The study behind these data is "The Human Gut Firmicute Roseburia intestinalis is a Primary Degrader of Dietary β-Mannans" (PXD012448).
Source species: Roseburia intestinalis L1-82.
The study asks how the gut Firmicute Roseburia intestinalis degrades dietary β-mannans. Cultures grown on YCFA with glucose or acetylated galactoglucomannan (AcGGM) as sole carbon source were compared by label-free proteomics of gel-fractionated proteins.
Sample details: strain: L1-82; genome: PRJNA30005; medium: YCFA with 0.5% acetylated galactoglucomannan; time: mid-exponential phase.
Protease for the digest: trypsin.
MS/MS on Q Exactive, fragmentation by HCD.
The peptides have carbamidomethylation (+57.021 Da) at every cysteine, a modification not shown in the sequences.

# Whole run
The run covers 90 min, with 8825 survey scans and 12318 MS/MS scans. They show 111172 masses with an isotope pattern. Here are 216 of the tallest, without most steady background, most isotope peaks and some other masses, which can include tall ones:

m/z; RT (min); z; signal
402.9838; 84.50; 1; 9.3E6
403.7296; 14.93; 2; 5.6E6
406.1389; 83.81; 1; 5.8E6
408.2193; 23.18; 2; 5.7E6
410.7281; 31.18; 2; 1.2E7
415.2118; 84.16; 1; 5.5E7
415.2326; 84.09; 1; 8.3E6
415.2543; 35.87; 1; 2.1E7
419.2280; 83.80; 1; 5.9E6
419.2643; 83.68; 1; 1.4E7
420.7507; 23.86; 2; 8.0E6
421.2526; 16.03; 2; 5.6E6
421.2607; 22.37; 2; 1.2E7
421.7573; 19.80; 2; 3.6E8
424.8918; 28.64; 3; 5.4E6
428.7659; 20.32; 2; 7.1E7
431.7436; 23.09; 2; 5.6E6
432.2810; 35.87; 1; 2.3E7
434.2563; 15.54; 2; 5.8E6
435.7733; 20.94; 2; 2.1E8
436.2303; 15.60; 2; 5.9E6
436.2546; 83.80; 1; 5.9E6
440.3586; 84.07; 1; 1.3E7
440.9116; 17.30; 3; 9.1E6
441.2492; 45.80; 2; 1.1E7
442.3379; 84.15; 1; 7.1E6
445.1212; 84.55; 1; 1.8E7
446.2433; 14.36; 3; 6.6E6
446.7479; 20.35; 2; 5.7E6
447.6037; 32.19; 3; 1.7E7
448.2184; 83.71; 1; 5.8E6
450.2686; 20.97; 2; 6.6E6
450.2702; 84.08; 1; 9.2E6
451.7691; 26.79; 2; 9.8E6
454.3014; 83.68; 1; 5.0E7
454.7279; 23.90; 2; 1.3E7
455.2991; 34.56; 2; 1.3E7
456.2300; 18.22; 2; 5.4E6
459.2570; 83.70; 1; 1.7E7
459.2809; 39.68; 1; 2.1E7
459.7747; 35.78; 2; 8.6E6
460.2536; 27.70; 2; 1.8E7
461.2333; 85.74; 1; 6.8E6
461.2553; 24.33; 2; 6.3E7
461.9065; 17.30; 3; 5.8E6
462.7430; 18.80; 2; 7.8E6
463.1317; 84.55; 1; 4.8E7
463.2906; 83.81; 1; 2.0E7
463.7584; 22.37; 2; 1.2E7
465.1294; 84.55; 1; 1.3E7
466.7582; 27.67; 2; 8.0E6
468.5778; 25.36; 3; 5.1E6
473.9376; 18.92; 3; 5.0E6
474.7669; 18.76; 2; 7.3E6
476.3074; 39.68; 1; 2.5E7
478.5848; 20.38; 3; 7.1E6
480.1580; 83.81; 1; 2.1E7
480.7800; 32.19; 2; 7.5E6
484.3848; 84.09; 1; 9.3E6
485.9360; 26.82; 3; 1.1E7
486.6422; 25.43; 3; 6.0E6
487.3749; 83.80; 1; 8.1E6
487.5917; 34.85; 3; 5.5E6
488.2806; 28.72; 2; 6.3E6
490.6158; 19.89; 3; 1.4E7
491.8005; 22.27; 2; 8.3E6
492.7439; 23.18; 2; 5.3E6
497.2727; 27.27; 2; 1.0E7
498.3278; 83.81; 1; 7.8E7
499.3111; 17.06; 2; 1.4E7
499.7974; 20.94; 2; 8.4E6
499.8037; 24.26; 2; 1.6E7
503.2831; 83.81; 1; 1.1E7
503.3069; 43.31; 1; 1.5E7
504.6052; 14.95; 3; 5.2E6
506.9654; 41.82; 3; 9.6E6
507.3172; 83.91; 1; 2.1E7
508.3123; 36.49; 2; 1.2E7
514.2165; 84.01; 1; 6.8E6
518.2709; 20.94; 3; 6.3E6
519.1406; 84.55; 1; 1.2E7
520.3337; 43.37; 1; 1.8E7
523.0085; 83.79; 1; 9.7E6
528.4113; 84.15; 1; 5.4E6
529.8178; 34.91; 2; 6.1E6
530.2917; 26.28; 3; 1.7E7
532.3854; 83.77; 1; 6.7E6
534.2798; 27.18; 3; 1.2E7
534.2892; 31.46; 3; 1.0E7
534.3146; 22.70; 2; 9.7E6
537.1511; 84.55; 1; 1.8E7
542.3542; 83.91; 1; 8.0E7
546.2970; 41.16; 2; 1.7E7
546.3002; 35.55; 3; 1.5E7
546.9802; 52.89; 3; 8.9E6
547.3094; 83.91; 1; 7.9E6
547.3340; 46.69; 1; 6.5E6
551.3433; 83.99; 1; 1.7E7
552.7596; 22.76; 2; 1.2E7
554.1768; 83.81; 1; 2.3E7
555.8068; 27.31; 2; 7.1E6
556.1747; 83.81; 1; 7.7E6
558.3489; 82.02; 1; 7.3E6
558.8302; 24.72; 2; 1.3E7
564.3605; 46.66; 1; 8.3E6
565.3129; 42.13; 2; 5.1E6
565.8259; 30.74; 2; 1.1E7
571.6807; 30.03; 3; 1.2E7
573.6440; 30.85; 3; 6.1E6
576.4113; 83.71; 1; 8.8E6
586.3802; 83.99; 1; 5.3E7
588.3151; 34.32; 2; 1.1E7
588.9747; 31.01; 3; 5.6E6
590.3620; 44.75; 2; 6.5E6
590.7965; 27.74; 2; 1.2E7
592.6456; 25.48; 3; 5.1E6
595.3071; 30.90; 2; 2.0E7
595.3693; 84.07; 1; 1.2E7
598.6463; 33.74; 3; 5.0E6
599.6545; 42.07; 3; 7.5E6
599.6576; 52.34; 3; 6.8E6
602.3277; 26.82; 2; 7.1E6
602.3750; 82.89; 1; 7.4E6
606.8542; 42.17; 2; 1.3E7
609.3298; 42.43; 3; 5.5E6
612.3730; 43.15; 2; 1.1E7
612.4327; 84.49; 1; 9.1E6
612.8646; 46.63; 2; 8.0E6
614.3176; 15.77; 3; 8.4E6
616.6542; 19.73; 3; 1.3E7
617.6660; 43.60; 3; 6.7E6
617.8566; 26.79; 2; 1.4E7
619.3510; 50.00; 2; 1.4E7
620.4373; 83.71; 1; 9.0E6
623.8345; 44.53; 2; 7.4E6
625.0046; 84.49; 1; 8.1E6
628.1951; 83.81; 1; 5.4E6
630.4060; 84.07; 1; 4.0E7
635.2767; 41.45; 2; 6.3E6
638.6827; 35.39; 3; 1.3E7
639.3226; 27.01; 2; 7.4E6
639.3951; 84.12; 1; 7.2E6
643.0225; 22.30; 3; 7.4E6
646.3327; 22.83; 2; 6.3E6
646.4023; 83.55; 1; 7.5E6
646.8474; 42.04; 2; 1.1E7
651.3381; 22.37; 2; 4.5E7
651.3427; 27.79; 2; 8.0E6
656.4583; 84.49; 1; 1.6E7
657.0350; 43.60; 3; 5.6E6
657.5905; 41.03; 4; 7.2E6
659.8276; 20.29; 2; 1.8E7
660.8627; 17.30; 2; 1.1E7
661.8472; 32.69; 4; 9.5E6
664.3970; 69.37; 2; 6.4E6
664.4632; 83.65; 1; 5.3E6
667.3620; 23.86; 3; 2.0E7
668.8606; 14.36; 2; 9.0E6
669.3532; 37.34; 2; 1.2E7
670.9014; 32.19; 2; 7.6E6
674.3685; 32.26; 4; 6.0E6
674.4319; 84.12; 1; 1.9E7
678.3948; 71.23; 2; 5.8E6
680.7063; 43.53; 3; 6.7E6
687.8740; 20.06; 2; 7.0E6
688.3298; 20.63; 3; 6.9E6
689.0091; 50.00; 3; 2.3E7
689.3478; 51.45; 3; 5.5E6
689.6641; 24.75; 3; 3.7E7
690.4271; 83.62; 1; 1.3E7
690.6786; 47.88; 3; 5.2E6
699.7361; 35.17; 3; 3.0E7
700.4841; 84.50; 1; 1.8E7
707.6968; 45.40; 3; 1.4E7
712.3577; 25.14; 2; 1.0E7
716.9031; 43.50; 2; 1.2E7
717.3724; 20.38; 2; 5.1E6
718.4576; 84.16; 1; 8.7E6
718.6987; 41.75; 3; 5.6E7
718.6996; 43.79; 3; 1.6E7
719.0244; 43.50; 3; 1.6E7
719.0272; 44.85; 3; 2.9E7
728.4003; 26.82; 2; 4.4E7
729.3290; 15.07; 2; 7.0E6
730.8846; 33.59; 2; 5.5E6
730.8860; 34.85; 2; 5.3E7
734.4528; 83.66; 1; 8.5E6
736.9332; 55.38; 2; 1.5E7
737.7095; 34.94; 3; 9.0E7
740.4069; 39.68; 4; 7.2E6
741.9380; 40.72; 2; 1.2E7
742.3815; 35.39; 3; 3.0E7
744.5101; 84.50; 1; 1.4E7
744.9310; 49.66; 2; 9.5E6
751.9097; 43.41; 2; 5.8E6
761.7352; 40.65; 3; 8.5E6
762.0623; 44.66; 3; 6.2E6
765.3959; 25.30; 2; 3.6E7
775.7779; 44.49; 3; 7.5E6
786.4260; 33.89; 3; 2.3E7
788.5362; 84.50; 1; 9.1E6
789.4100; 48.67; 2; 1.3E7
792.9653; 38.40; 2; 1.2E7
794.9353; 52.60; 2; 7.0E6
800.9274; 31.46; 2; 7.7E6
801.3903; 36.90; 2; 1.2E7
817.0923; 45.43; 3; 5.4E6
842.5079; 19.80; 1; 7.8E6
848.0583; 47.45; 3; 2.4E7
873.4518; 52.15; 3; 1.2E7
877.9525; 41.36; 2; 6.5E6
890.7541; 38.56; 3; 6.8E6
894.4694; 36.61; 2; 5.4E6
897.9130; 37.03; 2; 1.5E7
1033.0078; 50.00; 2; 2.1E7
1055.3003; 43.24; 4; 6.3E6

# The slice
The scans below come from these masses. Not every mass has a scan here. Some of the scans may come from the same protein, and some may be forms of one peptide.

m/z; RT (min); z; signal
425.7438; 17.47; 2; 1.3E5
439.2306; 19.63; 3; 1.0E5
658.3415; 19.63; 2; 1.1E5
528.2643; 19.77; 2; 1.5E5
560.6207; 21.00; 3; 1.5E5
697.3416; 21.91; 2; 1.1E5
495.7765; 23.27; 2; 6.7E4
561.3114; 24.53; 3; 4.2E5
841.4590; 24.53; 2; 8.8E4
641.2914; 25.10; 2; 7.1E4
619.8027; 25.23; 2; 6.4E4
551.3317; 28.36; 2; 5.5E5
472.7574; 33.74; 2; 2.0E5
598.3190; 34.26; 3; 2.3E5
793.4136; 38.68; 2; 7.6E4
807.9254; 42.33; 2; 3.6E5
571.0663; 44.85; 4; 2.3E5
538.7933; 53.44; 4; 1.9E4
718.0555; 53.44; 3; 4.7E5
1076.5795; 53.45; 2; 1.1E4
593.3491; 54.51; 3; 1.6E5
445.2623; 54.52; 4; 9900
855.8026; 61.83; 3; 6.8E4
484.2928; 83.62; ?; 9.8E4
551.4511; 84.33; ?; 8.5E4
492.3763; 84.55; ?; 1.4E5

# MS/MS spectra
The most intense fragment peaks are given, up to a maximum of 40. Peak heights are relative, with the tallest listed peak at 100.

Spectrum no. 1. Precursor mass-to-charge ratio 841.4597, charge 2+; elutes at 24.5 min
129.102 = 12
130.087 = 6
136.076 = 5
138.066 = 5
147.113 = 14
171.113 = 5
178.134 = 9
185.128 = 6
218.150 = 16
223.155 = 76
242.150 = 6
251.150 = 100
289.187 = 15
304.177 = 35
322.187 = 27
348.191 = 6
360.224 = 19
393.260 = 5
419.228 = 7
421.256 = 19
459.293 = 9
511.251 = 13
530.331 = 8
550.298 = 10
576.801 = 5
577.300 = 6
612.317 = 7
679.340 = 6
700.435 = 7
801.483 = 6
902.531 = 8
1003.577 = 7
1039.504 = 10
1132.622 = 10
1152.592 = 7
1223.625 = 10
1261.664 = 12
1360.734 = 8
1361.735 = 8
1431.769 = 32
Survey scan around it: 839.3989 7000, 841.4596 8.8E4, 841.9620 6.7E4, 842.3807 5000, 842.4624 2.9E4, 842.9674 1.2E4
Peptide matches: {"HLAVEETTTGLAVAAAK": "99%"}
Source protein: Beta-ketoacyl-[acyl-carrier-protein] synthase III (fabHA, C7G5K6)
Matched peaks:
129.102 = 12 "y1-H2O+"
130.087 = 6 "y1-NH3+"
136.076 = 5 "?"
138.066 = 5 "?"
147.113 = 14 "y1+"
171.113 = 5 "int(AV)"
178.134 = 9 "?"
185.128 = 6 "int(LA)"
218.150 = 16 "y2+"
223.155 = 76 "a2+"
242.150 = 6 "int(GLA)"
251.150 = 100 "b2+"
289.187 = 15 "y3+"
304.177 = 35 "b3-H2O+"
322.187 = 27 "b3+"
348.191 = 6 "?"
360.224 = 19 "y4+"
393.260 = 5 "a4+"
419.228 = 7 "?"
421.256 = 19 "b4+"
459.293 = 9 "y5+"
511.251 = 13 "b10-H2O++"
530.331 = 8 "y6+"
550.298 = 10 "b5+"
576.801 = 5 "b11++"
577.300 = 6 "b11++ M+1"
612.317 = 7 "b12++"
679.340 = 6 "b6+"
700.435 = 7 "y8+"
801.483 = 6 "y9+"
902.531 = 8 "y10+"
1003.577 = 7 "y11+"
1039.504 = 10 "b10+"
1132.622 = 10 "y12+"
1152.592 = 7 "b11+"
1223.625 = 10 "b12+"
1261.664 = 12 "y13+"
1360.734 = 8 "y14+"
1361.735 = 8 "y14+ M+1"
1431.769 = 32 "y15+"

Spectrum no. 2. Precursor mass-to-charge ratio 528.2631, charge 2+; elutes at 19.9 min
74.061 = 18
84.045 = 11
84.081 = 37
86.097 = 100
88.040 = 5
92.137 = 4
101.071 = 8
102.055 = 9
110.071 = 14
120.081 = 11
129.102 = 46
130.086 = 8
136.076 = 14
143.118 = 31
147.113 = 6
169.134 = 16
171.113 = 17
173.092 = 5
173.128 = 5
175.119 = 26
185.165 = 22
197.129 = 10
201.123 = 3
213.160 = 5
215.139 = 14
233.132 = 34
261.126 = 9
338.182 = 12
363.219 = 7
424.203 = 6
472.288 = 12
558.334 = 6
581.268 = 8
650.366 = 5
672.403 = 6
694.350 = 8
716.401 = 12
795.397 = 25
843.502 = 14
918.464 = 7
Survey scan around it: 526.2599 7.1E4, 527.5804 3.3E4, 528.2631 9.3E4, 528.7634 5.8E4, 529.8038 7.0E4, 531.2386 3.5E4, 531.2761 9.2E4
Peptide matches: {"M(+15.99)LTINEYR": "99%"}
Source protein: FAD binding domain in molybdopterin dehydrogenase (RIL182_01963, C7GE76)
Matched peaks:
74.061 = 18 "imm. T"
84.045 = 11 "imm. E-H2O"
84.081 = 37 "?"
86.097 = 100 "imm. L/I"
88.040 = 5 "?"
92.137 = 4 "?"
101.071 = 8 "?"
102.055 = 9 "imm. E"
110.071 = 14 "?"
120.081 = 11 "?"
129.102 = 46 "?"
130.086 = 8 "?"
136.076 = 14 "imm. Y"
143.118 = 31 "?"
147.113 = 6 "?"
169.134 = 16 "?"
171.113 = 17 "?"
173.092 = 5 "?"
173.128 = 5 "?"
175.119 = 26 "y1+"
185.165 = 22 "?"
197.129 = 10 "b2-CH4SO+"
201.123 = 3 "?"
213.160 = 5 "?"
215.139 = 14 "?"
233.132 = 34 "a2+"
261.126 = 9 "b2+"
338.182 = 12 "y2+"
363.219 = 7 "?"
424.203 = 6 "?"
472.288 = 12 "?"
558.334 = 6 "?"
581.268 = 8 "y4+"
650.366 = 5 "?"
672.403 = 6 "?"
694.350 = 8 "y5+"
716.401 = 12 "?"
795.397 = 25 "y6+"
843.502 = 14 "?"
918.464 = 7 "?"

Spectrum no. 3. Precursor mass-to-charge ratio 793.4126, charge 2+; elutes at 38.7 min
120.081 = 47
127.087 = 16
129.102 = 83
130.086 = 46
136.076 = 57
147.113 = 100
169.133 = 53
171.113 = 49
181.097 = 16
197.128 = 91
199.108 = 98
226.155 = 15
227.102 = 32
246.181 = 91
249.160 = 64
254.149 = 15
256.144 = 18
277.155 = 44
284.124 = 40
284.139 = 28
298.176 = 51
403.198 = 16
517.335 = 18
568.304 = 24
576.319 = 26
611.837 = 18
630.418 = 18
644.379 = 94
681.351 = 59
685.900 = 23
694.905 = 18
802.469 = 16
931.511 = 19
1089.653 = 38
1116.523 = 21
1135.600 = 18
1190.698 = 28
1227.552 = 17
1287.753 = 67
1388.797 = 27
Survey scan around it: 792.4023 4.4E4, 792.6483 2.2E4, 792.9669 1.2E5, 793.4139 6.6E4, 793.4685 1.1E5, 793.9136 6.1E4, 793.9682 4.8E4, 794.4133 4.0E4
Peptide matches: {"(-17.03)-QLPEGFEKDEALVK": "99%"}
Source protein: FAD binding domain in molybdopterin dehydrogenase (RIL182_01963, C7GE76)
Matched peaks:
120.081 = 47 "imm. F"
127.087 = 16 "?"
129.102 = 83 "y1-H2O+"
130.086 = 46 "y1-NH3+"
136.076 = 57 "?"
147.113 = 100 "y1+"
169.133 = 53 "?"
171.113 = 49 "?"
181.097 = 16 "?"
197.128 = 91 "a2+"
199.108 = 98 "?"
226.155 = 15 "?"
227.102 = 32 "?"
246.181 = 91 "y2+"
249.160 = 64 "?"
254.149 = 15 "?"
256.144 = 18 "?"
277.155 = 44 "?"
284.124 = 40 "int(PEG)"
284.139 = 28 "?"
298.176 = 51 "?"
403.198 = 16 "?"
517.335 = 18 "?"
568.304 = 24 "y10++"
576.319 = 26 "?"
611.837 = 18 "?"
630.418 = 18 "?"
644.379 = 94 "?"
681.351 = 59 "y12++"
685.900 = 23 "?"
694.905 = 18 "?"
802.469 = 16 "y7+"
931.511 = 19 "y8+"
1089.653 = 38 "?"
1116.523 = 21 "?"
1135.600 = 18 "y10+"
1190.698 = 28 "?"
1227.552 = 17 "b11+"
1287.753 = 67 "?"
1388.797 = 27 "?"
Further peaks fit a co-eluting peptide: VPTPTGSTTILTAVVK, charge 2, m/z 792.97; its peaks: b3+ 298.176, y5+ 517.335, y6+ 630.418, y11+ 1089.653, y12+ 1190.698, y13+ 1287.753, y14+ 1388.797

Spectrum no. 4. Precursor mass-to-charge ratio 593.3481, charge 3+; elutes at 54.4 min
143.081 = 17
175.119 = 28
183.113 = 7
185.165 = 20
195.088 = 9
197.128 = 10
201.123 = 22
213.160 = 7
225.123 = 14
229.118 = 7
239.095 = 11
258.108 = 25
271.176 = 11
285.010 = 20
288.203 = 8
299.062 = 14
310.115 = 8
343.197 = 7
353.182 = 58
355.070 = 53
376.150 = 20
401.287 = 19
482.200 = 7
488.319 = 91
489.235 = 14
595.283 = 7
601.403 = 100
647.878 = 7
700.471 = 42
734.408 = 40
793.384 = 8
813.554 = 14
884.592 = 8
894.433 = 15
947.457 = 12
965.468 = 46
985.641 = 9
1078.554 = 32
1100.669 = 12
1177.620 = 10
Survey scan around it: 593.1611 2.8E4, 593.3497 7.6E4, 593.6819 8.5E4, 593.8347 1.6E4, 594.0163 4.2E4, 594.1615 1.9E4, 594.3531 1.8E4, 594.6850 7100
Peptide matches: {"AADIIGHDTALVISLLR": "99%"}
Source protein: HDOD domain protein (RIL182_01055, C7G6L0)
Matched peaks:
143.081 = 17 "b2+"
175.119 = 28 "y1+"
183.113 = 7 "int(IS-H2O)"
185.165 = 20 "int(LV-CO)"
195.088 = 9 "int(GH)"
197.128 = 10 "?"
201.123 = 22 "int(IS)"
213.160 = 7 "int(LV)"
225.123 = 14 "?"
229.118 = 7 "int(DI)"
239.095 = 11 "?"
258.108 = 25 "b3+"
271.176 = 11 "y2-NH3+"
285.010 = 20 "?"
288.203 = 8 "y2+"
299.062 = 14 "?"
310.115 = 8 "int(GHD)"
343.197 = 7 "?"
353.182 = 58 "b4-H2O+"
355.070 = 53 "?"
376.150 = 20 "?"
401.287 = 19 "y3+"
482.200 = 7 "?"
488.319 = 91 "y4+"
489.235 = 14 "?"
595.283 = 7 "?"
601.403 = 100 "y5+"
647.878 = 7 "y12++"
700.471 = 42 "y6+"
734.408 = 40 "?"
793.384 = 8 "b8+"
813.554 = 14 "y7+"
884.592 = 8 "y8+"
894.433 = 15 "b9+"
947.457 = 12 "b10-H2O+"
965.468 = 46 "b10+"
985.641 = 9 "y9+"
1078.554 = 32 "b11+"
1100.669 = 12 "y10+"
1177.620 = 10 "b12+"

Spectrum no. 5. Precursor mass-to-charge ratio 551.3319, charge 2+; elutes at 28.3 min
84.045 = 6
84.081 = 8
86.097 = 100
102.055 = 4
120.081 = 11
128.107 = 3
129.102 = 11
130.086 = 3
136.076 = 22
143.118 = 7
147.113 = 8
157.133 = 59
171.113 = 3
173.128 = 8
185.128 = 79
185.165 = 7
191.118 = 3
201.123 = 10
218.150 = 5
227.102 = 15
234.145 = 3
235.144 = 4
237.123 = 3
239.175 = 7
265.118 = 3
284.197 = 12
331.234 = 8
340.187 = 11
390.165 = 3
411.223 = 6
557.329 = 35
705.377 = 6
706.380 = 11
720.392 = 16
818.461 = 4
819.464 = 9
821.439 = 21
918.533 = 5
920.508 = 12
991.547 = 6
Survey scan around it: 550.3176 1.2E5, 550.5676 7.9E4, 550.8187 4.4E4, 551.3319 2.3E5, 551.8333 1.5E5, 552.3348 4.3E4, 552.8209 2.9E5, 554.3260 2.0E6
Peptide matches: {"ALVIGAETLSK": "99%"}
Source protein: Beta-ketoacyl-[acyl-carrier-protein] synthase III (fabHA, C7G5K6)
Matched peaks:
84.045 = 6 "imm. E-H2O"
84.081 = 8 "imm. K-NH3"
86.097 = 100 "imm. L/I"
102.055 = 4 "imm. E"
120.081 = 11 "?"
128.107 = 3 "?"
129.102 = 11 "y1-H2O+"
130.086 = 3 "y1-NH3+"
136.076 = 22 "?"
143.118 = 7 "int(IG-CO)"
147.113 = 8 "y1+"
157.133 = 59 "a2+"
171.113 = 3 "int(IG)"
173.128 = 8 "int(LS-CO)"
185.128 = 79 "b2+"
185.165 = 7 "?"
191.118 = 3 "?"
201.123 = 10 "int(LS)"
218.150 = 5 "?"
227.102 = 15 "?"
234.145 = 3 "y2+"
235.144 = 4 "?"
237.123 = 3 "?"
239.175 = 7 "?"
265.118 = 3 "?"
284.197 = 12 "b3+"
331.234 = 8 "?"
340.187 = 11 "?"
390.165 = 3 "?"
411.223 = 6 "?"
557.329 = 35 "?"
705.377 = 6 "y7+"
706.380 = 11 "?"
720.392 = 16 "?"
818.461 = 4 "y8+"
819.464 = 9 "?"
821.439 = 21 "?"
918.533 = 5 "?"
920.508 = 12 "?"
991.547 = 6 "?"

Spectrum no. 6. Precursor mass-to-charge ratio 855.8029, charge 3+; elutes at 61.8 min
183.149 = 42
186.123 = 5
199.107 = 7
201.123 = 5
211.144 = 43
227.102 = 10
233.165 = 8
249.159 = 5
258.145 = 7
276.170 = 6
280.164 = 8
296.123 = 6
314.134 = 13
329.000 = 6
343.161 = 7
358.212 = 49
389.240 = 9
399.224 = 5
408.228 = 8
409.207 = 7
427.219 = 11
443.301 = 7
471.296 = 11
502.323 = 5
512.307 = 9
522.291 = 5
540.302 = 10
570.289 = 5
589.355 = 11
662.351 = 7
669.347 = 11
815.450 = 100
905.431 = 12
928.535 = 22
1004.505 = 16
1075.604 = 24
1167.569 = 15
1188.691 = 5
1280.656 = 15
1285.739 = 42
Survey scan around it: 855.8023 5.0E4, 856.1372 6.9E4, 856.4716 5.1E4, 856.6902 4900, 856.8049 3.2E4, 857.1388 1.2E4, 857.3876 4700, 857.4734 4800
Peptide matches: {"FKETGVENVYLPLFIPESLLEK": "99%"}
Source protein: Proline--tRNA ligase (proS, C7G8E6)
Matched peaks:
183.149 = 42 "int(LP-CO)"
186.123 = 5 "?"
199.107 = 7 "int(PE-CO)"
201.123 = 5 "int(SL)"
211.144 = 43 "int(LP)"
227.102 = 10 "int(PE)"
233.165 = 8 "?"
249.159 = 5 "?"
258.145 = 7 "y2-H2O+"
276.170 = 6 "b2+"
280.164 = 8 "?"
296.123 = 6 "int(PES-H2O)"
314.134 = 13 "int(PES)"
329.000 = 6 "?"
343.161 = 7 "int(VEN)"
358.212 = 49 "int(PLF)"
389.240 = 9 "y3+"
399.224 = 5 "y7-H2O++"
408.228 = 8 "y7++"
409.207 = 7 "?"
427.219 = 11 "int(IPES)"
443.301 = 7 "?"
471.296 = 11 "int(LPLF)"
502.323 = 5 "y4+"
512.307 = 9 "?"
522.291 = 5 "?"
540.302 = 10 "int(PESLL)"
570.289 = 5 "?"
589.355 = 11 "y5+"
662.351 = 7 "b6+"
669.347 = 11 "int(PESLLE)"
815.450 = 100 "y7+"
905.431 = 12 "b8+"
928.535 = 22 "y8+"
1004.505 = 16 "b9+"
1075.604 = 24 "y9+"
1167.569 = 15 "b10+"
1188.691 = 5 "y10+"
1280.656 = 15 "b11+"
1285.739 = 42 "y11+"

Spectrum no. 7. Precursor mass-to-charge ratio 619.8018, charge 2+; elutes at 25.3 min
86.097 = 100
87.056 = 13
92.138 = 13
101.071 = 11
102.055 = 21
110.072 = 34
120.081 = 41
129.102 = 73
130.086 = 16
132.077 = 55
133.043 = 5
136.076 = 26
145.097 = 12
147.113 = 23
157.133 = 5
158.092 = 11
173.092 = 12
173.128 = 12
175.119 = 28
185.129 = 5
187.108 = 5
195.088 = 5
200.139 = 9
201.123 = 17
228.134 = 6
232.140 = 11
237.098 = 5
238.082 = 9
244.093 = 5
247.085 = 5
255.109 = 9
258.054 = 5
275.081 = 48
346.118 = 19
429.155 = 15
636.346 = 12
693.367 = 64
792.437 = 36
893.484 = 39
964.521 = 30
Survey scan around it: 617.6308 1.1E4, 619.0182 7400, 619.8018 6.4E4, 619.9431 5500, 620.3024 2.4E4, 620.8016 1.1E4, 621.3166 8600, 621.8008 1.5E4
Peptide matches: {"NCATVGGSIFGR": "99%"}
Source protein: FAD binding domain in molybdopterin dehydrogenase (RIL182_01963, C7GE76)
Matched peaks:
86.097 = 100 "imm. L/I"
87.056 = 13 "a1+"
92.138 = 13 "?"
101.071 = 11 "?"
102.055 = 21 "?"
110.072 = 34 "?"
120.081 = 41 "imm. F"
129.102 = 73 "?"
130.086 = 16 "?"
132.077 = 55 "?"
133.043 = 5 "imm. C(cam)"
136.076 = 26 "?"
145.097 = 12 "int(AT-CO)"
147.113 = 23 "?"
157.133 = 5 "?"
158.092 = 11 "y1-NH3+"
173.092 = 12 "int(AT)"
173.128 = 12 "int(TV-CO)"
175.119 = 28 "y1+"
185.129 = 5 "?"
187.108 = 5 "?"
195.088 = 5 "?"
200.139 = 9 "?"
201.123 = 17 "int(TV)"
228.134 = 6 "?"
232.140 = 11 "y2+"
237.098 = 5 "?"
238.082 = 9 "?"
244.093 = 5 "?"
247.085 = 5 "a2+"
255.109 = 9 "?"
258.054 = 5 "b2-NH3+"
275.081 = 48 "b2+"
346.118 = 19 "b3+"
429.155 = 15 "b4-H2O+"
636.346 = 12 "y6+"
693.367 = 64 "y7+"
792.437 = 36 "y8+"
893.484 = 39 "y9+"
964.521 = 30 "y10+"

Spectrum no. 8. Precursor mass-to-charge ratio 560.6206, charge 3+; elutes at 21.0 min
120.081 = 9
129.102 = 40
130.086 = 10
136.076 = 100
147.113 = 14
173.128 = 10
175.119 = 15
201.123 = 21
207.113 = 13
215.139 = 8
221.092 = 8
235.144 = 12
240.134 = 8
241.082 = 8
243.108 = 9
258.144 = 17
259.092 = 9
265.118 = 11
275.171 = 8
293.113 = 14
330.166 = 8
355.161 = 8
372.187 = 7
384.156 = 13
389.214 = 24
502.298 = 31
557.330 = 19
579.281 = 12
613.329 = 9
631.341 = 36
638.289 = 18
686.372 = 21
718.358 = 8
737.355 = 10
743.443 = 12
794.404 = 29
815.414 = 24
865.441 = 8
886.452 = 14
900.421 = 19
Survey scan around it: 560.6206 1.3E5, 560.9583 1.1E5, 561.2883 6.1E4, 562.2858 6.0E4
Peptide matches: {"KVESLEEAYELNQK": "99%"}
Source protein: FAD binding domain in molybdopterin dehydrogenase (RIL182_01963, C7GE76)
Matched peaks:
120.081 = 9 "?"
129.102 = 40 "y1-H2O+"
130.086 = 10 "y1-NH3+"
136.076 = 100 "imm. Y"
147.113 = 14 "y1+"
173.128 = 10 "int(SL-CO)"
175.119 = 15 "?"
201.123 = 21 "int(SL)"
207.113 = 13 "?"
215.139 = 8 "?"
221.092 = 8 "?"
235.144 = 12 "?"
240.134 = 8 "?"
241.082 = 8 "int(EE-H2O)"
243.108 = 9 "int(NQ)"
258.144 = 17 "y2-NH3+"
259.092 = 9 "int(EE)"
265.118 = 11 "int(YE-CO)"
275.171 = 8 "y2+"
293.113 = 14 "int(YE)"
330.166 = 8 "int(ESL)"
355.161 = 8 "?"
372.187 = 7 "y3-NH3+"
384.156 = 13 "?"
389.214 = 24 "y3+"
502.298 = 31 "y4+"
557.330 = 19 "b5+"
579.281 = 12 "?"
613.329 = 9 "y5-H2O+"
631.341 = 36 "y5+"
638.289 = 18 "?"
686.372 = 21 "b6+"
718.358 = 8 "?"
737.355 = 10 "?"
743.443 = 12 "?"
794.404 = 29 "y6+"
815.414 = 24 "b7+"
865.441 = 8 "y7+"
886.452 = 14 "b8+"
900.421 = 19 "?"

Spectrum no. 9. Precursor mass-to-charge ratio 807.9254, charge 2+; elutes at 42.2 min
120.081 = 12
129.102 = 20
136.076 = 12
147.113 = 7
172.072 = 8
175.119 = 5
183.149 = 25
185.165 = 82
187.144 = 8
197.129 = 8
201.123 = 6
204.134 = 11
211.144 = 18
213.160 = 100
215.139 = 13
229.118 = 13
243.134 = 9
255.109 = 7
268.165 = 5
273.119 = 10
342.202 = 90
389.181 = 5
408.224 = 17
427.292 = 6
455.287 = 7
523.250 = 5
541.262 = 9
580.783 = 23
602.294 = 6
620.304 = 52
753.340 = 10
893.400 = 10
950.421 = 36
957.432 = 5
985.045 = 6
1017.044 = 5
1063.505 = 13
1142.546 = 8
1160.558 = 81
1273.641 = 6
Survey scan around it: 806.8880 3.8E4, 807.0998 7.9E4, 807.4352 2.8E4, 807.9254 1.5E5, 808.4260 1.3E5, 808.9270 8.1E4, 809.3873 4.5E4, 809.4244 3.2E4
Peptide matches: {"LVELPLGSGEPDGFGK": "99%"}
Source protein: FAD binding domain in molybdopterin dehydrogenase (RIL182_01963, C7GE76)
Matched peaks:
120.081 = 12 "imm. F"
129.102 = 20 "y1-H2O+"
136.076 = 12 "?"
147.113 = 7 "y1+"
172.072 = 8 "?"
175.119 = 5 "?"
183.149 = 25 "int(LP-CO)"
185.165 = 82 "a2+"
187.144 = 8 "?"
197.129 = 8 "?"
201.123 = 6 "int(VE-CO)"
204.134 = 11 "y2+"
211.144 = 18 "int(LP)"
213.160 = 100 "b2+"
215.139 = 13 "int(EL-CO)"
229.118 = 13 "int(VE)"
243.134 = 9 "int(EL)"
255.109 = 7 "?"
268.165 = 5 "int(PLG)"
273.119 = 10 "?"
342.202 = 90 "b3+"
389.181 = 5 "?"
408.224 = 17 "y4+"
427.292 = 6 "a4+"
455.287 = 7 "b4+"
523.250 = 5 "y5+"
541.262 = 9 "int(PLGSGE)"
580.783 = 23 "y12++"
602.294 = 6 "y6-H2O+"
620.304 = 52 "y6+"
753.340 = 10 "?"
893.400 = 10 "y9+"
950.421 = 36 "y10+"
957.432 = 5 "?"
985.045 = 6 "?"
1017.044 = 5 "?"
1063.505 = 13 "y11+"
1142.546 = 8 "y12-H2O+"
1160.558 = 81 "y12+"
1273.641 = 6 "y13+"

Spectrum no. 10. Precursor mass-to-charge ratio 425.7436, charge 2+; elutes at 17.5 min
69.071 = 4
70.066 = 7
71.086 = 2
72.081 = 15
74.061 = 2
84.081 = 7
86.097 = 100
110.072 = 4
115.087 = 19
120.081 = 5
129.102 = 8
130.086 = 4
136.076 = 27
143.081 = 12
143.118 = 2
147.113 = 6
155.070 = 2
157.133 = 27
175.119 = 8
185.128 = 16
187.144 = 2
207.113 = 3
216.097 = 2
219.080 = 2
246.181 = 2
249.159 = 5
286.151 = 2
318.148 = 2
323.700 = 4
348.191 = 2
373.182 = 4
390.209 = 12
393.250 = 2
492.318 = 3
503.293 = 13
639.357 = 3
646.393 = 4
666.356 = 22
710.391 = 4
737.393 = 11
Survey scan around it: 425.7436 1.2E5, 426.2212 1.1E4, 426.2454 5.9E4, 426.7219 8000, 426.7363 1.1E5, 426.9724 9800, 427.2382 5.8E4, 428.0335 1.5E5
Peptide matches: {"IAYLSQR": "99%"}
Source protein: FAD binding domain in molybdopterin dehydrogenase (RIL182_01963, C7GE76)
Matched peaks:
69.071 = 4 "?"
70.066 = 7 "?"
71.086 = 2 "?"
72.081 = 15 "?"
74.061 = 2 "?"
84.081 = 7 "?"
86.097 = 100 "imm. L/I"
110.072 = 4 "?"
115.087 = 19 "?"
120.081 = 5 "?"
129.102 = 8 "?"
130.086 = 4 "?"
136.076 = 27 "imm. Y"
143.081 = 12 "?"
143.118 = 2 "?"
147.113 = 6 "?"
155.070 = 2 "?"
157.133 = 27 "a2+"
175.119 = 8 "y1+"
185.128 = 16 "b2+"
187.144 = 2 "?"
207.113 = 3 "?"
216.097 = 2 "int(SQ)"
219.080 = 2 "?"
246.181 = 2 "?"
249.159 = 5 "?"
286.151 = 2 "y2-NH3+"
318.148 = 2 "?"
323.700 = 4 "?"
348.191 = 2 "b3+"
373.182 = 4 "y3-NH3+"
390.209 = 12 "y3+"
393.250 = 2 "?"
492.318 = 3 "?"
503.293 = 13 "y4+"
639.357 = 3 "?"
646.393 = 4 "?"
666.356 = 22 "y5+"
710.391 = 4 "?"
737.393 = 11 "y6+"
Further peaks fit a co-eluting peptide: AAAM(+15.99)VFVK, charge 2, m/z 426.74; its peaks: b2+ 143.081, y1+ 147.113, y2+ 246.181, y3+ 393.250, y4+ 492.318, y5+ 639.357, y6+ 710.391

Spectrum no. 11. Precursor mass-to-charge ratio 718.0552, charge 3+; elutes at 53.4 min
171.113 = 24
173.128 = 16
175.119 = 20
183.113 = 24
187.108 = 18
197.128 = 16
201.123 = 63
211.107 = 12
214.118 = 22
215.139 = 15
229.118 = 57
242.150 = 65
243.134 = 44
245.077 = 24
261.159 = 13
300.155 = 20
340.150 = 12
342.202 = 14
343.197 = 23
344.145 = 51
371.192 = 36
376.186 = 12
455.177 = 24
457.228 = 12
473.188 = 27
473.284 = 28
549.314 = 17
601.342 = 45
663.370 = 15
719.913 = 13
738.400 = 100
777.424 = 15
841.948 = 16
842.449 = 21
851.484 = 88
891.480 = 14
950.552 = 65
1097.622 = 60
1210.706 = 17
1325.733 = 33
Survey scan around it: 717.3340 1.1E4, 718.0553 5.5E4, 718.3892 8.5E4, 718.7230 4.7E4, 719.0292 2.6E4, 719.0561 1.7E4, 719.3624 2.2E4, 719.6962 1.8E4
Peptide matches: {"AGLEVEDIDLFVLHQANLR": "99%"}
Source protein: Beta-ketoacyl-[acyl-carrier-protein] synthase III (fabHA, C7G5K6)
Matched peaks:
171.113 = 24 "int(GL)"
173.128 = 16 "?"
175.119 = 20 "y1+"
183.113 = 24 "?"
187.108 = 18 "?"
197.128 = 16 "?"
201.123 = 63 "int(EV-CO)"
211.107 = 12 "int(EV-H2O)"
214.118 = 22 "?"
215.139 = 15 "int(LE-CO)"
229.118 = 57 "int(EV)"
242.150 = 65 "b3+"
243.134 = 44 "int(LE)"
245.077 = 24 "int(ED)"
261.159 = 13 "int(LF)"
300.155 = 20 "int(GLE)"
340.150 = 12 "?"
342.202 = 14 "int(LEV)"
343.197 = 23 "a4+"
344.145 = 51 "int(VED)"
371.192 = 36 "b4+"
376.186 = 12 "int(DLF)"
455.177 = 24 "?"
457.228 = 12 "int(VEDI)"
473.188 = 27 "int(EVED)"
473.284 = 28 "y4+"
549.314 = 17 "y9++"
601.342 = 45 "y5+"
663.370 = 15 "y11++"
719.913 = 13 "y12++"
738.400 = 100 "y6+"
777.424 = 15 "y13++"
841.948 = 16 "y14++"
842.449 = 21 "y14++ M+1"
851.484 = 88 "y7+"
891.480 = 14 "y15++"
950.552 = 65 "y8+"
1097.622 = 60 "y9+"
1210.706 = 17 "y10+"
1325.733 = 33 "y11+"

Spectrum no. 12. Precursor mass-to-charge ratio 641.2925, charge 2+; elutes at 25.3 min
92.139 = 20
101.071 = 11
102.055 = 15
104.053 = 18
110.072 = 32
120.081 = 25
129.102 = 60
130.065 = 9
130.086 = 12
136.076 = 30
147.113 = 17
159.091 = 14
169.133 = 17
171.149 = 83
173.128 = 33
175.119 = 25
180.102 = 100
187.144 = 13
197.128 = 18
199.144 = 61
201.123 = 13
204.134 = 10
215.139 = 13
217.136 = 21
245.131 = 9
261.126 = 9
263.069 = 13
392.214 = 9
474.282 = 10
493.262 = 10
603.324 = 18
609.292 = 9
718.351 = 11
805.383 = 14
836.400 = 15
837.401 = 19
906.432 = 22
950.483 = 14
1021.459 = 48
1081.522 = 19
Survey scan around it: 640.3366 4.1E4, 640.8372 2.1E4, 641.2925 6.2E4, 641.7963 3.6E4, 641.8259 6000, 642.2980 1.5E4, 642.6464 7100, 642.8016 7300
Peptide matches: {"LM(+15.99)DTSDEWIR": "99%"}
Source protein: Beta-ketoacyl-[acyl-carrier-protein] synthase III (fabHA, C7G5K6)
Matched peaks:
92.139 = 20 "?"
101.071 = 11 "?"
102.055 = 15 "imm. E"
104.053 = 18 "imm. M"
110.072 = 32 "?"
120.081 = 25 "?"
129.102 = 60 "?"
130.065 = 9 "?"
130.086 = 12 "?"
136.076 = 30 "?"
147.113 = 17 "?"
159.091 = 14 "imm. W"
169.133 = 17 "?"
171.149 = 83 "?"
173.128 = 33 "?"
175.119 = 25 "y1+"
180.102 = 100 "?"
187.144 = 13 "?"
197.128 = 18 "b2-CH4SO+"
199.144 = 61 "?"
201.123 = 13 "?"
204.134 = 10 "?"
215.139 = 13 "?"
217.136 = 21 "?"
245.131 = 9 "?"
261.126 = 9 "b2+"
263.069 = 13 "?"
392.214 = 9 "?"
474.282 = 10 "y3+"
493.262 = 10 "?"
603.324 = 18 "y4+"
609.292 = 9 "p-CH4SO++"
718.351 = 11 "y5+"
805.383 = 14 "y6+"
836.400 = 15 "?"
837.401 = 19 "?"
906.432 = 22 "y7+"
950.483 = 14 "?"
1021.459 = 48 "y8+"
1081.522 = 19 "?"

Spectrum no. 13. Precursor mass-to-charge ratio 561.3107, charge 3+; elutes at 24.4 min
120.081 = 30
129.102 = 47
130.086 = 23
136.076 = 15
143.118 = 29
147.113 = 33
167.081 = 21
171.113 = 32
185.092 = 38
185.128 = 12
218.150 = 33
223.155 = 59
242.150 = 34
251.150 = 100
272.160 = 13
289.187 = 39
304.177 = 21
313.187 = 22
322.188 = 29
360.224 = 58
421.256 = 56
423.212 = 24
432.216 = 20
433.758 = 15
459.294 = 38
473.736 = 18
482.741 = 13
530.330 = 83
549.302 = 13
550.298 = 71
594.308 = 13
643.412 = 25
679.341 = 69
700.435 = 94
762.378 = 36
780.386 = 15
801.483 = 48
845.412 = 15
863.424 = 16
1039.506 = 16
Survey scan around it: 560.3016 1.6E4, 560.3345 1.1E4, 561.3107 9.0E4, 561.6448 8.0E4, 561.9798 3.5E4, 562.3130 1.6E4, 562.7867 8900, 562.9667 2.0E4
The same neutral mass as scan 1, in a different charge state and at about the same time. Shared peaks include that scan's y1+, y2+, y3+, y4+, y5+, y6+, y8+ and y9+.
Peptide matches: {"HLAVEETTTGLAVAAAK": "99%"}
Source protein: Beta-ketoacyl-[acyl-carrier-protein] synthase III (fabHA, C7G5K6)
Matched peaks:
120.081 = 30 "?"
129.102 = 47 "y1-H2O+"
130.086 = 23 "y1-NH3+"
136.076 = 15 "?"
143.118 = 29 "int(AV-CO)"
147.113 = 33 "y1+"
167.081 = 21 "?"
171.113 = 32 "int(AV)"
185.092 = 38 "?"
185.128 = 12 "int(LA)"
218.150 = 33 "y2+"
223.155 = 59 "a2+"
242.150 = 34 "int(GLA)"
251.150 = 100 "b2+"
272.160 = 13 "y3-NH3+"
289.187 = 39 "y3+"
304.177 = 21 "b3-H2O+"
313.187 = 22 "int(AVAA)"
322.188 = 29 "b3+"
360.224 = 58 "y4+"
421.256 = 56 "b4+"
423.212 = 24 "?"
432.216 = 20 "b8-H2O++"
433.758 = 15 "?"
459.294 = 38 "y5+"
473.736 = 18 "?"
482.741 = 13 "b9-H2O++"
530.330 = 83 "y6+"
549.302 = 13 "?"
550.298 = 71 "b5+"
594.308 = 13 "?"
643.412 = 25 "y7+"
679.341 = 69 "b6+"
700.435 = 94 "y8+"
762.378 = 36 "b7-H2O+"
780.386 = 15 "b7+"
801.483 = 48 "y9+"
845.412 = 15 "?"
863.424 = 16 "b8-H2O+"
1039.506 = 16 "b10+"

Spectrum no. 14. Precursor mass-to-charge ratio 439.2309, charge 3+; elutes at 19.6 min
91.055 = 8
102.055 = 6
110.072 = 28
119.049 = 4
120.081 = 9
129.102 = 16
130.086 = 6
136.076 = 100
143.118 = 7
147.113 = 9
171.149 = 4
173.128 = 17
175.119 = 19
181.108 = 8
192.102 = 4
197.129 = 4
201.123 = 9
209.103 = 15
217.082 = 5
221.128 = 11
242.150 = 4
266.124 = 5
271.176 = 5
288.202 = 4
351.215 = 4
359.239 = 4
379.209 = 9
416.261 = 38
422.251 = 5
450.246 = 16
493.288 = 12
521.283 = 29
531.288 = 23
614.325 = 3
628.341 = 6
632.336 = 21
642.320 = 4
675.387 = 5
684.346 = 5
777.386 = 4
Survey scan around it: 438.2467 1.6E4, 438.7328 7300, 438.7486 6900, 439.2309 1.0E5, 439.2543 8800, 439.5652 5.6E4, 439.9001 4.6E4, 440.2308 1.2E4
Peptide matches: {"HAGLAAYTDGAIR": "99%"}
Source protein: FAD binding domain in molybdopterin dehydrogenase (RIL182_01963, C7GE76)
Matched peaks:
91.055 = 8 "?"
102.055 = 6 "?"
110.072 = 28 "imm. H"
119.049 = 4 "?"
120.081 = 9 "?"
129.102 = 16 "?"
130.086 = 6 "?"
136.076 = 100 "imm. Y"
143.118 = 7 "?"
147.113 = 9 "?"
171.149 = 4 "?"
173.128 = 17 "?"
175.119 = 19 "y1+"
181.108 = 8 "a2+"
192.102 = 4 "?"
197.129 = 4 "?"
201.123 = 9 "?"
209.103 = 15 "b2+"
217.082 = 5 "int(TD)"
221.128 = 11 "?"
242.150 = 4 "int(AGL)"
266.124 = 5 "b3+"
271.176 = 5 "y2-NH3+"
288.202 = 4 "y2+"
351.215 = 4 "a4+"
359.239 = 4 "y3+"
379.209 = 9 "b4+"
416.261 = 38 "y4+"
422.251 = 5 "a5+"
450.246 = 16 "b5+"
493.288 = 12 "a6+"
521.283 = 29 "b6+"
531.288 = 23 "y5+"
614.325 = 3 "y6-H2O+"
628.341 = 6 "?"
632.336 = 21 "y6+"
642.320 = 4 "?"
675.387 = 5 "?"
684.346 = 5 "b7+"
777.386 = 4 "y7-H2O+"

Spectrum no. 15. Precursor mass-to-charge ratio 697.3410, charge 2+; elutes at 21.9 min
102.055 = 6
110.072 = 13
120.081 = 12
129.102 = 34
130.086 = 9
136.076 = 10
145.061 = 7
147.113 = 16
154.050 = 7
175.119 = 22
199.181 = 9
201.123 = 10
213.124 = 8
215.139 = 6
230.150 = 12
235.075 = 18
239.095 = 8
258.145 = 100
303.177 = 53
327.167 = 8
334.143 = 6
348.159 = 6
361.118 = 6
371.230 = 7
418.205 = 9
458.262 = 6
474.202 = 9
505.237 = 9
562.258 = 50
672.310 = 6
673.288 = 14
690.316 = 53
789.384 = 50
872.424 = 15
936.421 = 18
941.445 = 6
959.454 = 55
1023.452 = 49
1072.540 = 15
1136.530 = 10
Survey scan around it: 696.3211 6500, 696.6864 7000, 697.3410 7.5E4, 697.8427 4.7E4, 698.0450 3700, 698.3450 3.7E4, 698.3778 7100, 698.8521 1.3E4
Peptide matches: {"SGILSM(+15.99)VQGSDGAR": "99%"}
Source protein: Beta-ketoacyl-[acyl-carrier-protein] synthase III (fabHA, C7G5K6)
Matched peaks:
102.055 = 6 "?"
110.072 = 13 "?"
120.081 = 12 "?"
129.102 = 34 "?"
130.086 = 9 "?"
136.076 = 10 "?"
145.061 = 7 "b2+"
147.113 = 16 "?"
154.050 = 7 "?"
175.119 = 22 "y1+"
199.181 = 9 "?"
201.123 = 10 "int(LS)"
213.124 = 8 "?"
215.139 = 6 "?"
230.150 = 12 "a3+"
235.075 = 18 "int(SM(+15.99))"
239.095 = 8 "?"
258.145 = 100 "b3+"
303.177 = 53 "y3+"
327.167 = 8 "?"
334.143 = 6 "int(SM(+15.99)V)"
348.159 = 6 "int(LSM(+15.99))"
361.118 = 6 "?"
371.230 = 7 "b4+"
418.205 = 9 "y4+"
458.262 = 6 "b5+"
474.202 = 9 "?"
505.237 = 9 "y5+"
562.258 = 50 "y6+"
672.310 = 6 "y7-H2O+"
673.288 = 14 "y7-NH3+"
690.316 = 53 "y7+"
789.384 = 50 "y8+"
872.424 = 15 "b9-NH3+"
936.421 = 18 "y9+"
941.445 = 6 "?"
959.454 = 55 "b10-NH3+"
1023.452 = 49 "y10+"
1072.540 = 15 "y11-CH4SO+"
1136.530 = 10 "y11+"

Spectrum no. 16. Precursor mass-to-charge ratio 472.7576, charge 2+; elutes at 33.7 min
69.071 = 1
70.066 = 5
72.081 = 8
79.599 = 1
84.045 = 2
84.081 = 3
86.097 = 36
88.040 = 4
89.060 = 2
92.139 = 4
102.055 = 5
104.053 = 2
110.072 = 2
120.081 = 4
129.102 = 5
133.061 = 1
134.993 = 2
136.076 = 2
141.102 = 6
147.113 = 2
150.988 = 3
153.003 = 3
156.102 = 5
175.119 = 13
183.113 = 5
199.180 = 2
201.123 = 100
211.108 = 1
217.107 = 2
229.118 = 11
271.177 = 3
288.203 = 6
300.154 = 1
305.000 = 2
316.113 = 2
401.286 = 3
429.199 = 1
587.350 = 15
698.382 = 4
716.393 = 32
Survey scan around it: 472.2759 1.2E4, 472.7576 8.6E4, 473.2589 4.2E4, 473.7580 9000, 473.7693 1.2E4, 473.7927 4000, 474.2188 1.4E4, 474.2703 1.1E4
Peptide matches: {"DIEDALIR": "98%"}
Source protein: HDOD domain protein (RIL182_01055, C7G6L0)
Matched peaks:
69.071 = 1 "?"
70.066 = 5 "?"
72.081 = 8 "?"
79.599 = 1 "?"
84.045 = 2 "imm. E-H2O"
84.081 = 3 "?"
86.097 = 36 "imm. L/I"
88.040 = 4 "a1+"
89.060 = 2 "?"
92.139 = 4 "?"
102.055 = 5 "imm. E"
104.053 = 2 "?"
110.072 = 2 "?"
120.081 = 4 "?"
129.102 = 5 "?"
133.061 = 1 "?"
134.993 = 2 "?"
136.076 = 2 "?"
141.102 = 6 "?"
147.113 = 2 "?"
150.988 = 3 "?"
153.003 = 3 "?"
156.102 = 5 "?"
175.119 = 13 "y1+"
183.113 = 5 "?"
199.180 = 2 "?"
201.123 = 100 "a2+"
211.108 = 1 "b2-H2O+"
217.107 = 2 "?"
229.118 = 11 "b2+"
271.177 = 3 "y2-NH3+"
288.203 = 6 "y2+"
300.154 = 1 "int(DAL)"
305.000 = 2 "?"
316.113 = 2 "int(EDA)"
401.286 = 3 "y3+"
429.199 = 1 "int(IEDA)"
587.350 = 15 "y5+"
698.382 = 4 "y6-H2O+"
716.393 = 32 "y6+"

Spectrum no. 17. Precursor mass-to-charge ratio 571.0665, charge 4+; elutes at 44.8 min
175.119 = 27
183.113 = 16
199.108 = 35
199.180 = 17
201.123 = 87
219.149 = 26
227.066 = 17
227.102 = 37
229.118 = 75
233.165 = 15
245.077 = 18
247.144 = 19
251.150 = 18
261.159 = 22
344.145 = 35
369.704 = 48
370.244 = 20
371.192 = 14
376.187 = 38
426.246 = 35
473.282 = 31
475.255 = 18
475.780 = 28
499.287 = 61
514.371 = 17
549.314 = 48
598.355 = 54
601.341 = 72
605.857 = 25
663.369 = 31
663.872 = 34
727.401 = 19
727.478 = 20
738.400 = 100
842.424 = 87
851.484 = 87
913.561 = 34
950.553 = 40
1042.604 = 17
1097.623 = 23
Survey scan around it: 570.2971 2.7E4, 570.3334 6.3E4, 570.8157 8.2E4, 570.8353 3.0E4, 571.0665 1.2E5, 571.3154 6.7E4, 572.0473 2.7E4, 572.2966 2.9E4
Peptide matches: {"KAGLEVEDIDLFVLHQANLR isolated at M+1": "99%"}
Source protein: Beta-ketoacyl-[acyl-carrier-protein] synthase III (fabHA, C7G5K6)
Matched peaks:
175.119 = 27 "y1+"
183.113 = 16 "b2-NH3+"
199.108 = 35 "?"
199.180 = 17 "?"
201.123 = 87 "int(EV-CO)"
219.149 = 26 "int(FV-CO)"
227.066 = 17 "int(ED-H2O)"
227.102 = 37 "?"
229.118 = 75 "int(EV)"
233.165 = 15 "int(LF-CO)"
245.077 = 18 "int(ED)"
247.144 = 19 "int(FV)"
251.150 = 18 "int(LH)"
261.159 = 22 "int(LF)"
344.145 = 35 "int(VED)"
369.704 = 48 "y6++"
370.244 = 20 "b4+"
371.192 = 14 "int(AGLE)"
376.187 = 38 "int(DLF)"
426.246 = 35 "y7++"
473.282 = 31 "y4+"
475.255 = 18 "int(DLFV)"
475.780 = 28 "y8++"
499.287 = 61 "b5+"
514.371 = 17 "?"
549.314 = 48 "y9++"
598.355 = 54 "b6+"
601.341 = 72 "y5+"
605.857 = 25 "y10++"
663.369 = 31 "y11++"
663.872 = 34 "y11++ M+1"
727.401 = 19 "b7+"
727.478 = 20 "?"
738.400 = 100 "y6+"
842.424 = 87 "b8+"
851.484 = 87 "y7+"
913.561 = 34 "?"
950.553 = 40 "y8+"
1042.604 = 17 "?"
1097.623 = 23 "y9+"

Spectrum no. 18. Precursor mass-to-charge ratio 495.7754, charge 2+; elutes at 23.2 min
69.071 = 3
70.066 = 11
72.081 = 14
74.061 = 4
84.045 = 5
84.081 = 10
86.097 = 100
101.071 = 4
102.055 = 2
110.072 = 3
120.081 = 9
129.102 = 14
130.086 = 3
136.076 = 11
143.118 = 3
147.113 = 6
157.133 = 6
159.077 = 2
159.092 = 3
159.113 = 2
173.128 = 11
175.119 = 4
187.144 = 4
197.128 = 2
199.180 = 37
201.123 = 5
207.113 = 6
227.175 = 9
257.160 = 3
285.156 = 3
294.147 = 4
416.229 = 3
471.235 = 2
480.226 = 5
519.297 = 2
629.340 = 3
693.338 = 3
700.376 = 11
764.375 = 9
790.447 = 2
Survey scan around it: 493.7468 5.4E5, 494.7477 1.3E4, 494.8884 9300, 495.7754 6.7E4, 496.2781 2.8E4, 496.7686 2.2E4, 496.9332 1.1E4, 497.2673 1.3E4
Peptide matches: {"IIAGGVWM(+15.99)K": "99%"}
Source protein: FAD binding domain in molybdopterin dehydrogenase (RIL182_01963, C7GE76)
Matched peaks:
69.071 = 3 "?"
70.066 = 11 "?"
72.081 = 14 "imm. V"
74.061 = 4 "?"
84.045 = 5 "?"
84.081 = 10 "imm. K-NH3"
86.097 = 100 "imm. L/I"
101.071 = 4 "?"
102.055 = 2 "?"
110.072 = 3 "?"
120.081 = 9 "?"
129.102 = 14 "y1-H2O+"
130.086 = 3 "y1-NH3+"
136.076 = 11 "?"
143.118 = 3 "?"
147.113 = 6 "y1+"
157.133 = 6 "?"
159.077 = 2 "?"
159.092 = 3 "imm. W"
159.113 = 2 "?"
173.128 = 11 "?"
175.119 = 4 "?"
187.144 = 4 "?"
197.128 = 2 "?"
199.180 = 37 "a2+"
201.123 = 5 "?"
207.113 = 6 "?"
227.175 = 9 "b2+"
257.160 = 3 "?"
285.156 = 3 "int(AGGV)"
294.147 = 4 "y2+"
416.229 = 3 "y3-CH4SO+"
471.235 = 2 "?"
480.226 = 5 "y3+"
519.297 = 2 "?"
629.340 = 3 "y6-CH4SO+"
693.338 = 3 "y6+"
700.376 = 11 "y7-CH4SO+"
764.375 = 9 "y7+"
790.447 = 2 "?"

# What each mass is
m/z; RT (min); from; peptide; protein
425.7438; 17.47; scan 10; IAYLSQR; FAD binding domain in molybdopterin dehydrogenase (C7GE76)
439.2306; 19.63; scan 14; HAGLAAYTDGAIR; FAD binding domain in molybdopterin dehydrogenase (C7GE76)
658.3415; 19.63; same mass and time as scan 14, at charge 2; HAGLAAYTDGAIR; FAD binding domain in molybdopterin dehydrogenase (C7GE76)
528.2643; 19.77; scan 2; M(+15.99)LTINEYR; FAD binding domain in molybdopterin dehydrogenase (C7GE76)
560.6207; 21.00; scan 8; KVESLEEAYELNQK; FAD binding domain in molybdopterin dehydrogenase (C7GE76)
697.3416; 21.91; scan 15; SGILSM(+15.99)VQGSDGAR; fabHA
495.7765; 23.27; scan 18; IIAGGVWM(+15.99)K; FAD binding domain in molybdopterin dehydrogenase (C7GE76)
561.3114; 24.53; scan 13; HLAVEETTTGLAVAAAK; fabHA
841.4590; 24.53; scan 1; HLAVEETTTGLAVAAAK; fabHA
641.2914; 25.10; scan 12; LM(+15.99)DTSDEWIR; fabHA
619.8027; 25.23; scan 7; NCATVGGSIFGR; FAD binding domain in molybdopterin dehydrogenase (C7GE76)
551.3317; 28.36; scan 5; ALVIGAETLSK; fabHA
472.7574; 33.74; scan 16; DIEDALIR; HDOD domain protein (C7G6L0)
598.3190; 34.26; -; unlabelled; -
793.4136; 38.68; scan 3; (-17.03)-QLPEGFEKDEALVK; FAD binding domain in molybdopterin dehydrogenase (C7GE76)
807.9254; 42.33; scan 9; LVELPLGSGEPDGFGK; FAD binding domain in molybdopterin dehydrogenase (C7GE76)
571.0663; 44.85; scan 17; KAGLEVEDIDLFVLHQANLR isolated at M+1; fabHA
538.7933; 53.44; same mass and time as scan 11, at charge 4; AGLEVEDIDLFVLHQANLR; fabHA
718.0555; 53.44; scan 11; AGLEVEDIDLFVLHQANLR; fabHA
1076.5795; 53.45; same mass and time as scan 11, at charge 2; AGLEVEDIDLFVLHQANLR; fabHA
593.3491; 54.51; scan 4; AADIIGHDTALVISLLR; HDOD domain protein (C7G6L0)
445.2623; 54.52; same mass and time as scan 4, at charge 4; AADIIGHDTALVISLLR; HDOD domain protein (C7G6L0)
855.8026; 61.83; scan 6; FKETGVENVYLPLFIPESLLEK; proS
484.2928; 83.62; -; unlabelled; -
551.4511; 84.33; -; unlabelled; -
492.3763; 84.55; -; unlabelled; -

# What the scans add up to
- Scans 1, 5, 11, 12, 13, 15 and 17: 6 peptides of Beta-ketoacyl-[acyl-carrier-protein] synthase III (fabHA, C7G5K6). These scans cover residues 25-34, 43-59, 133-143, 184-197 and 247-266 of its 334 residues.
- Scans 2, 3, 7, 8, 9, 10, 14 and 18: 8 peptides of FAD binding domain in molybdopterin dehydrogenase (RIL182_01963, C7GE76). These scans cover residues 1-22, 27-35, 76-88, 101-112, 164-170 and 203-232 of its 272 residues.
- Scans 4 and 16: 2 peptides of HDOD domain protein (RIL182_01055, C7G6L0). These scans cover residues 228-244 and 346-353 of its 411 residues.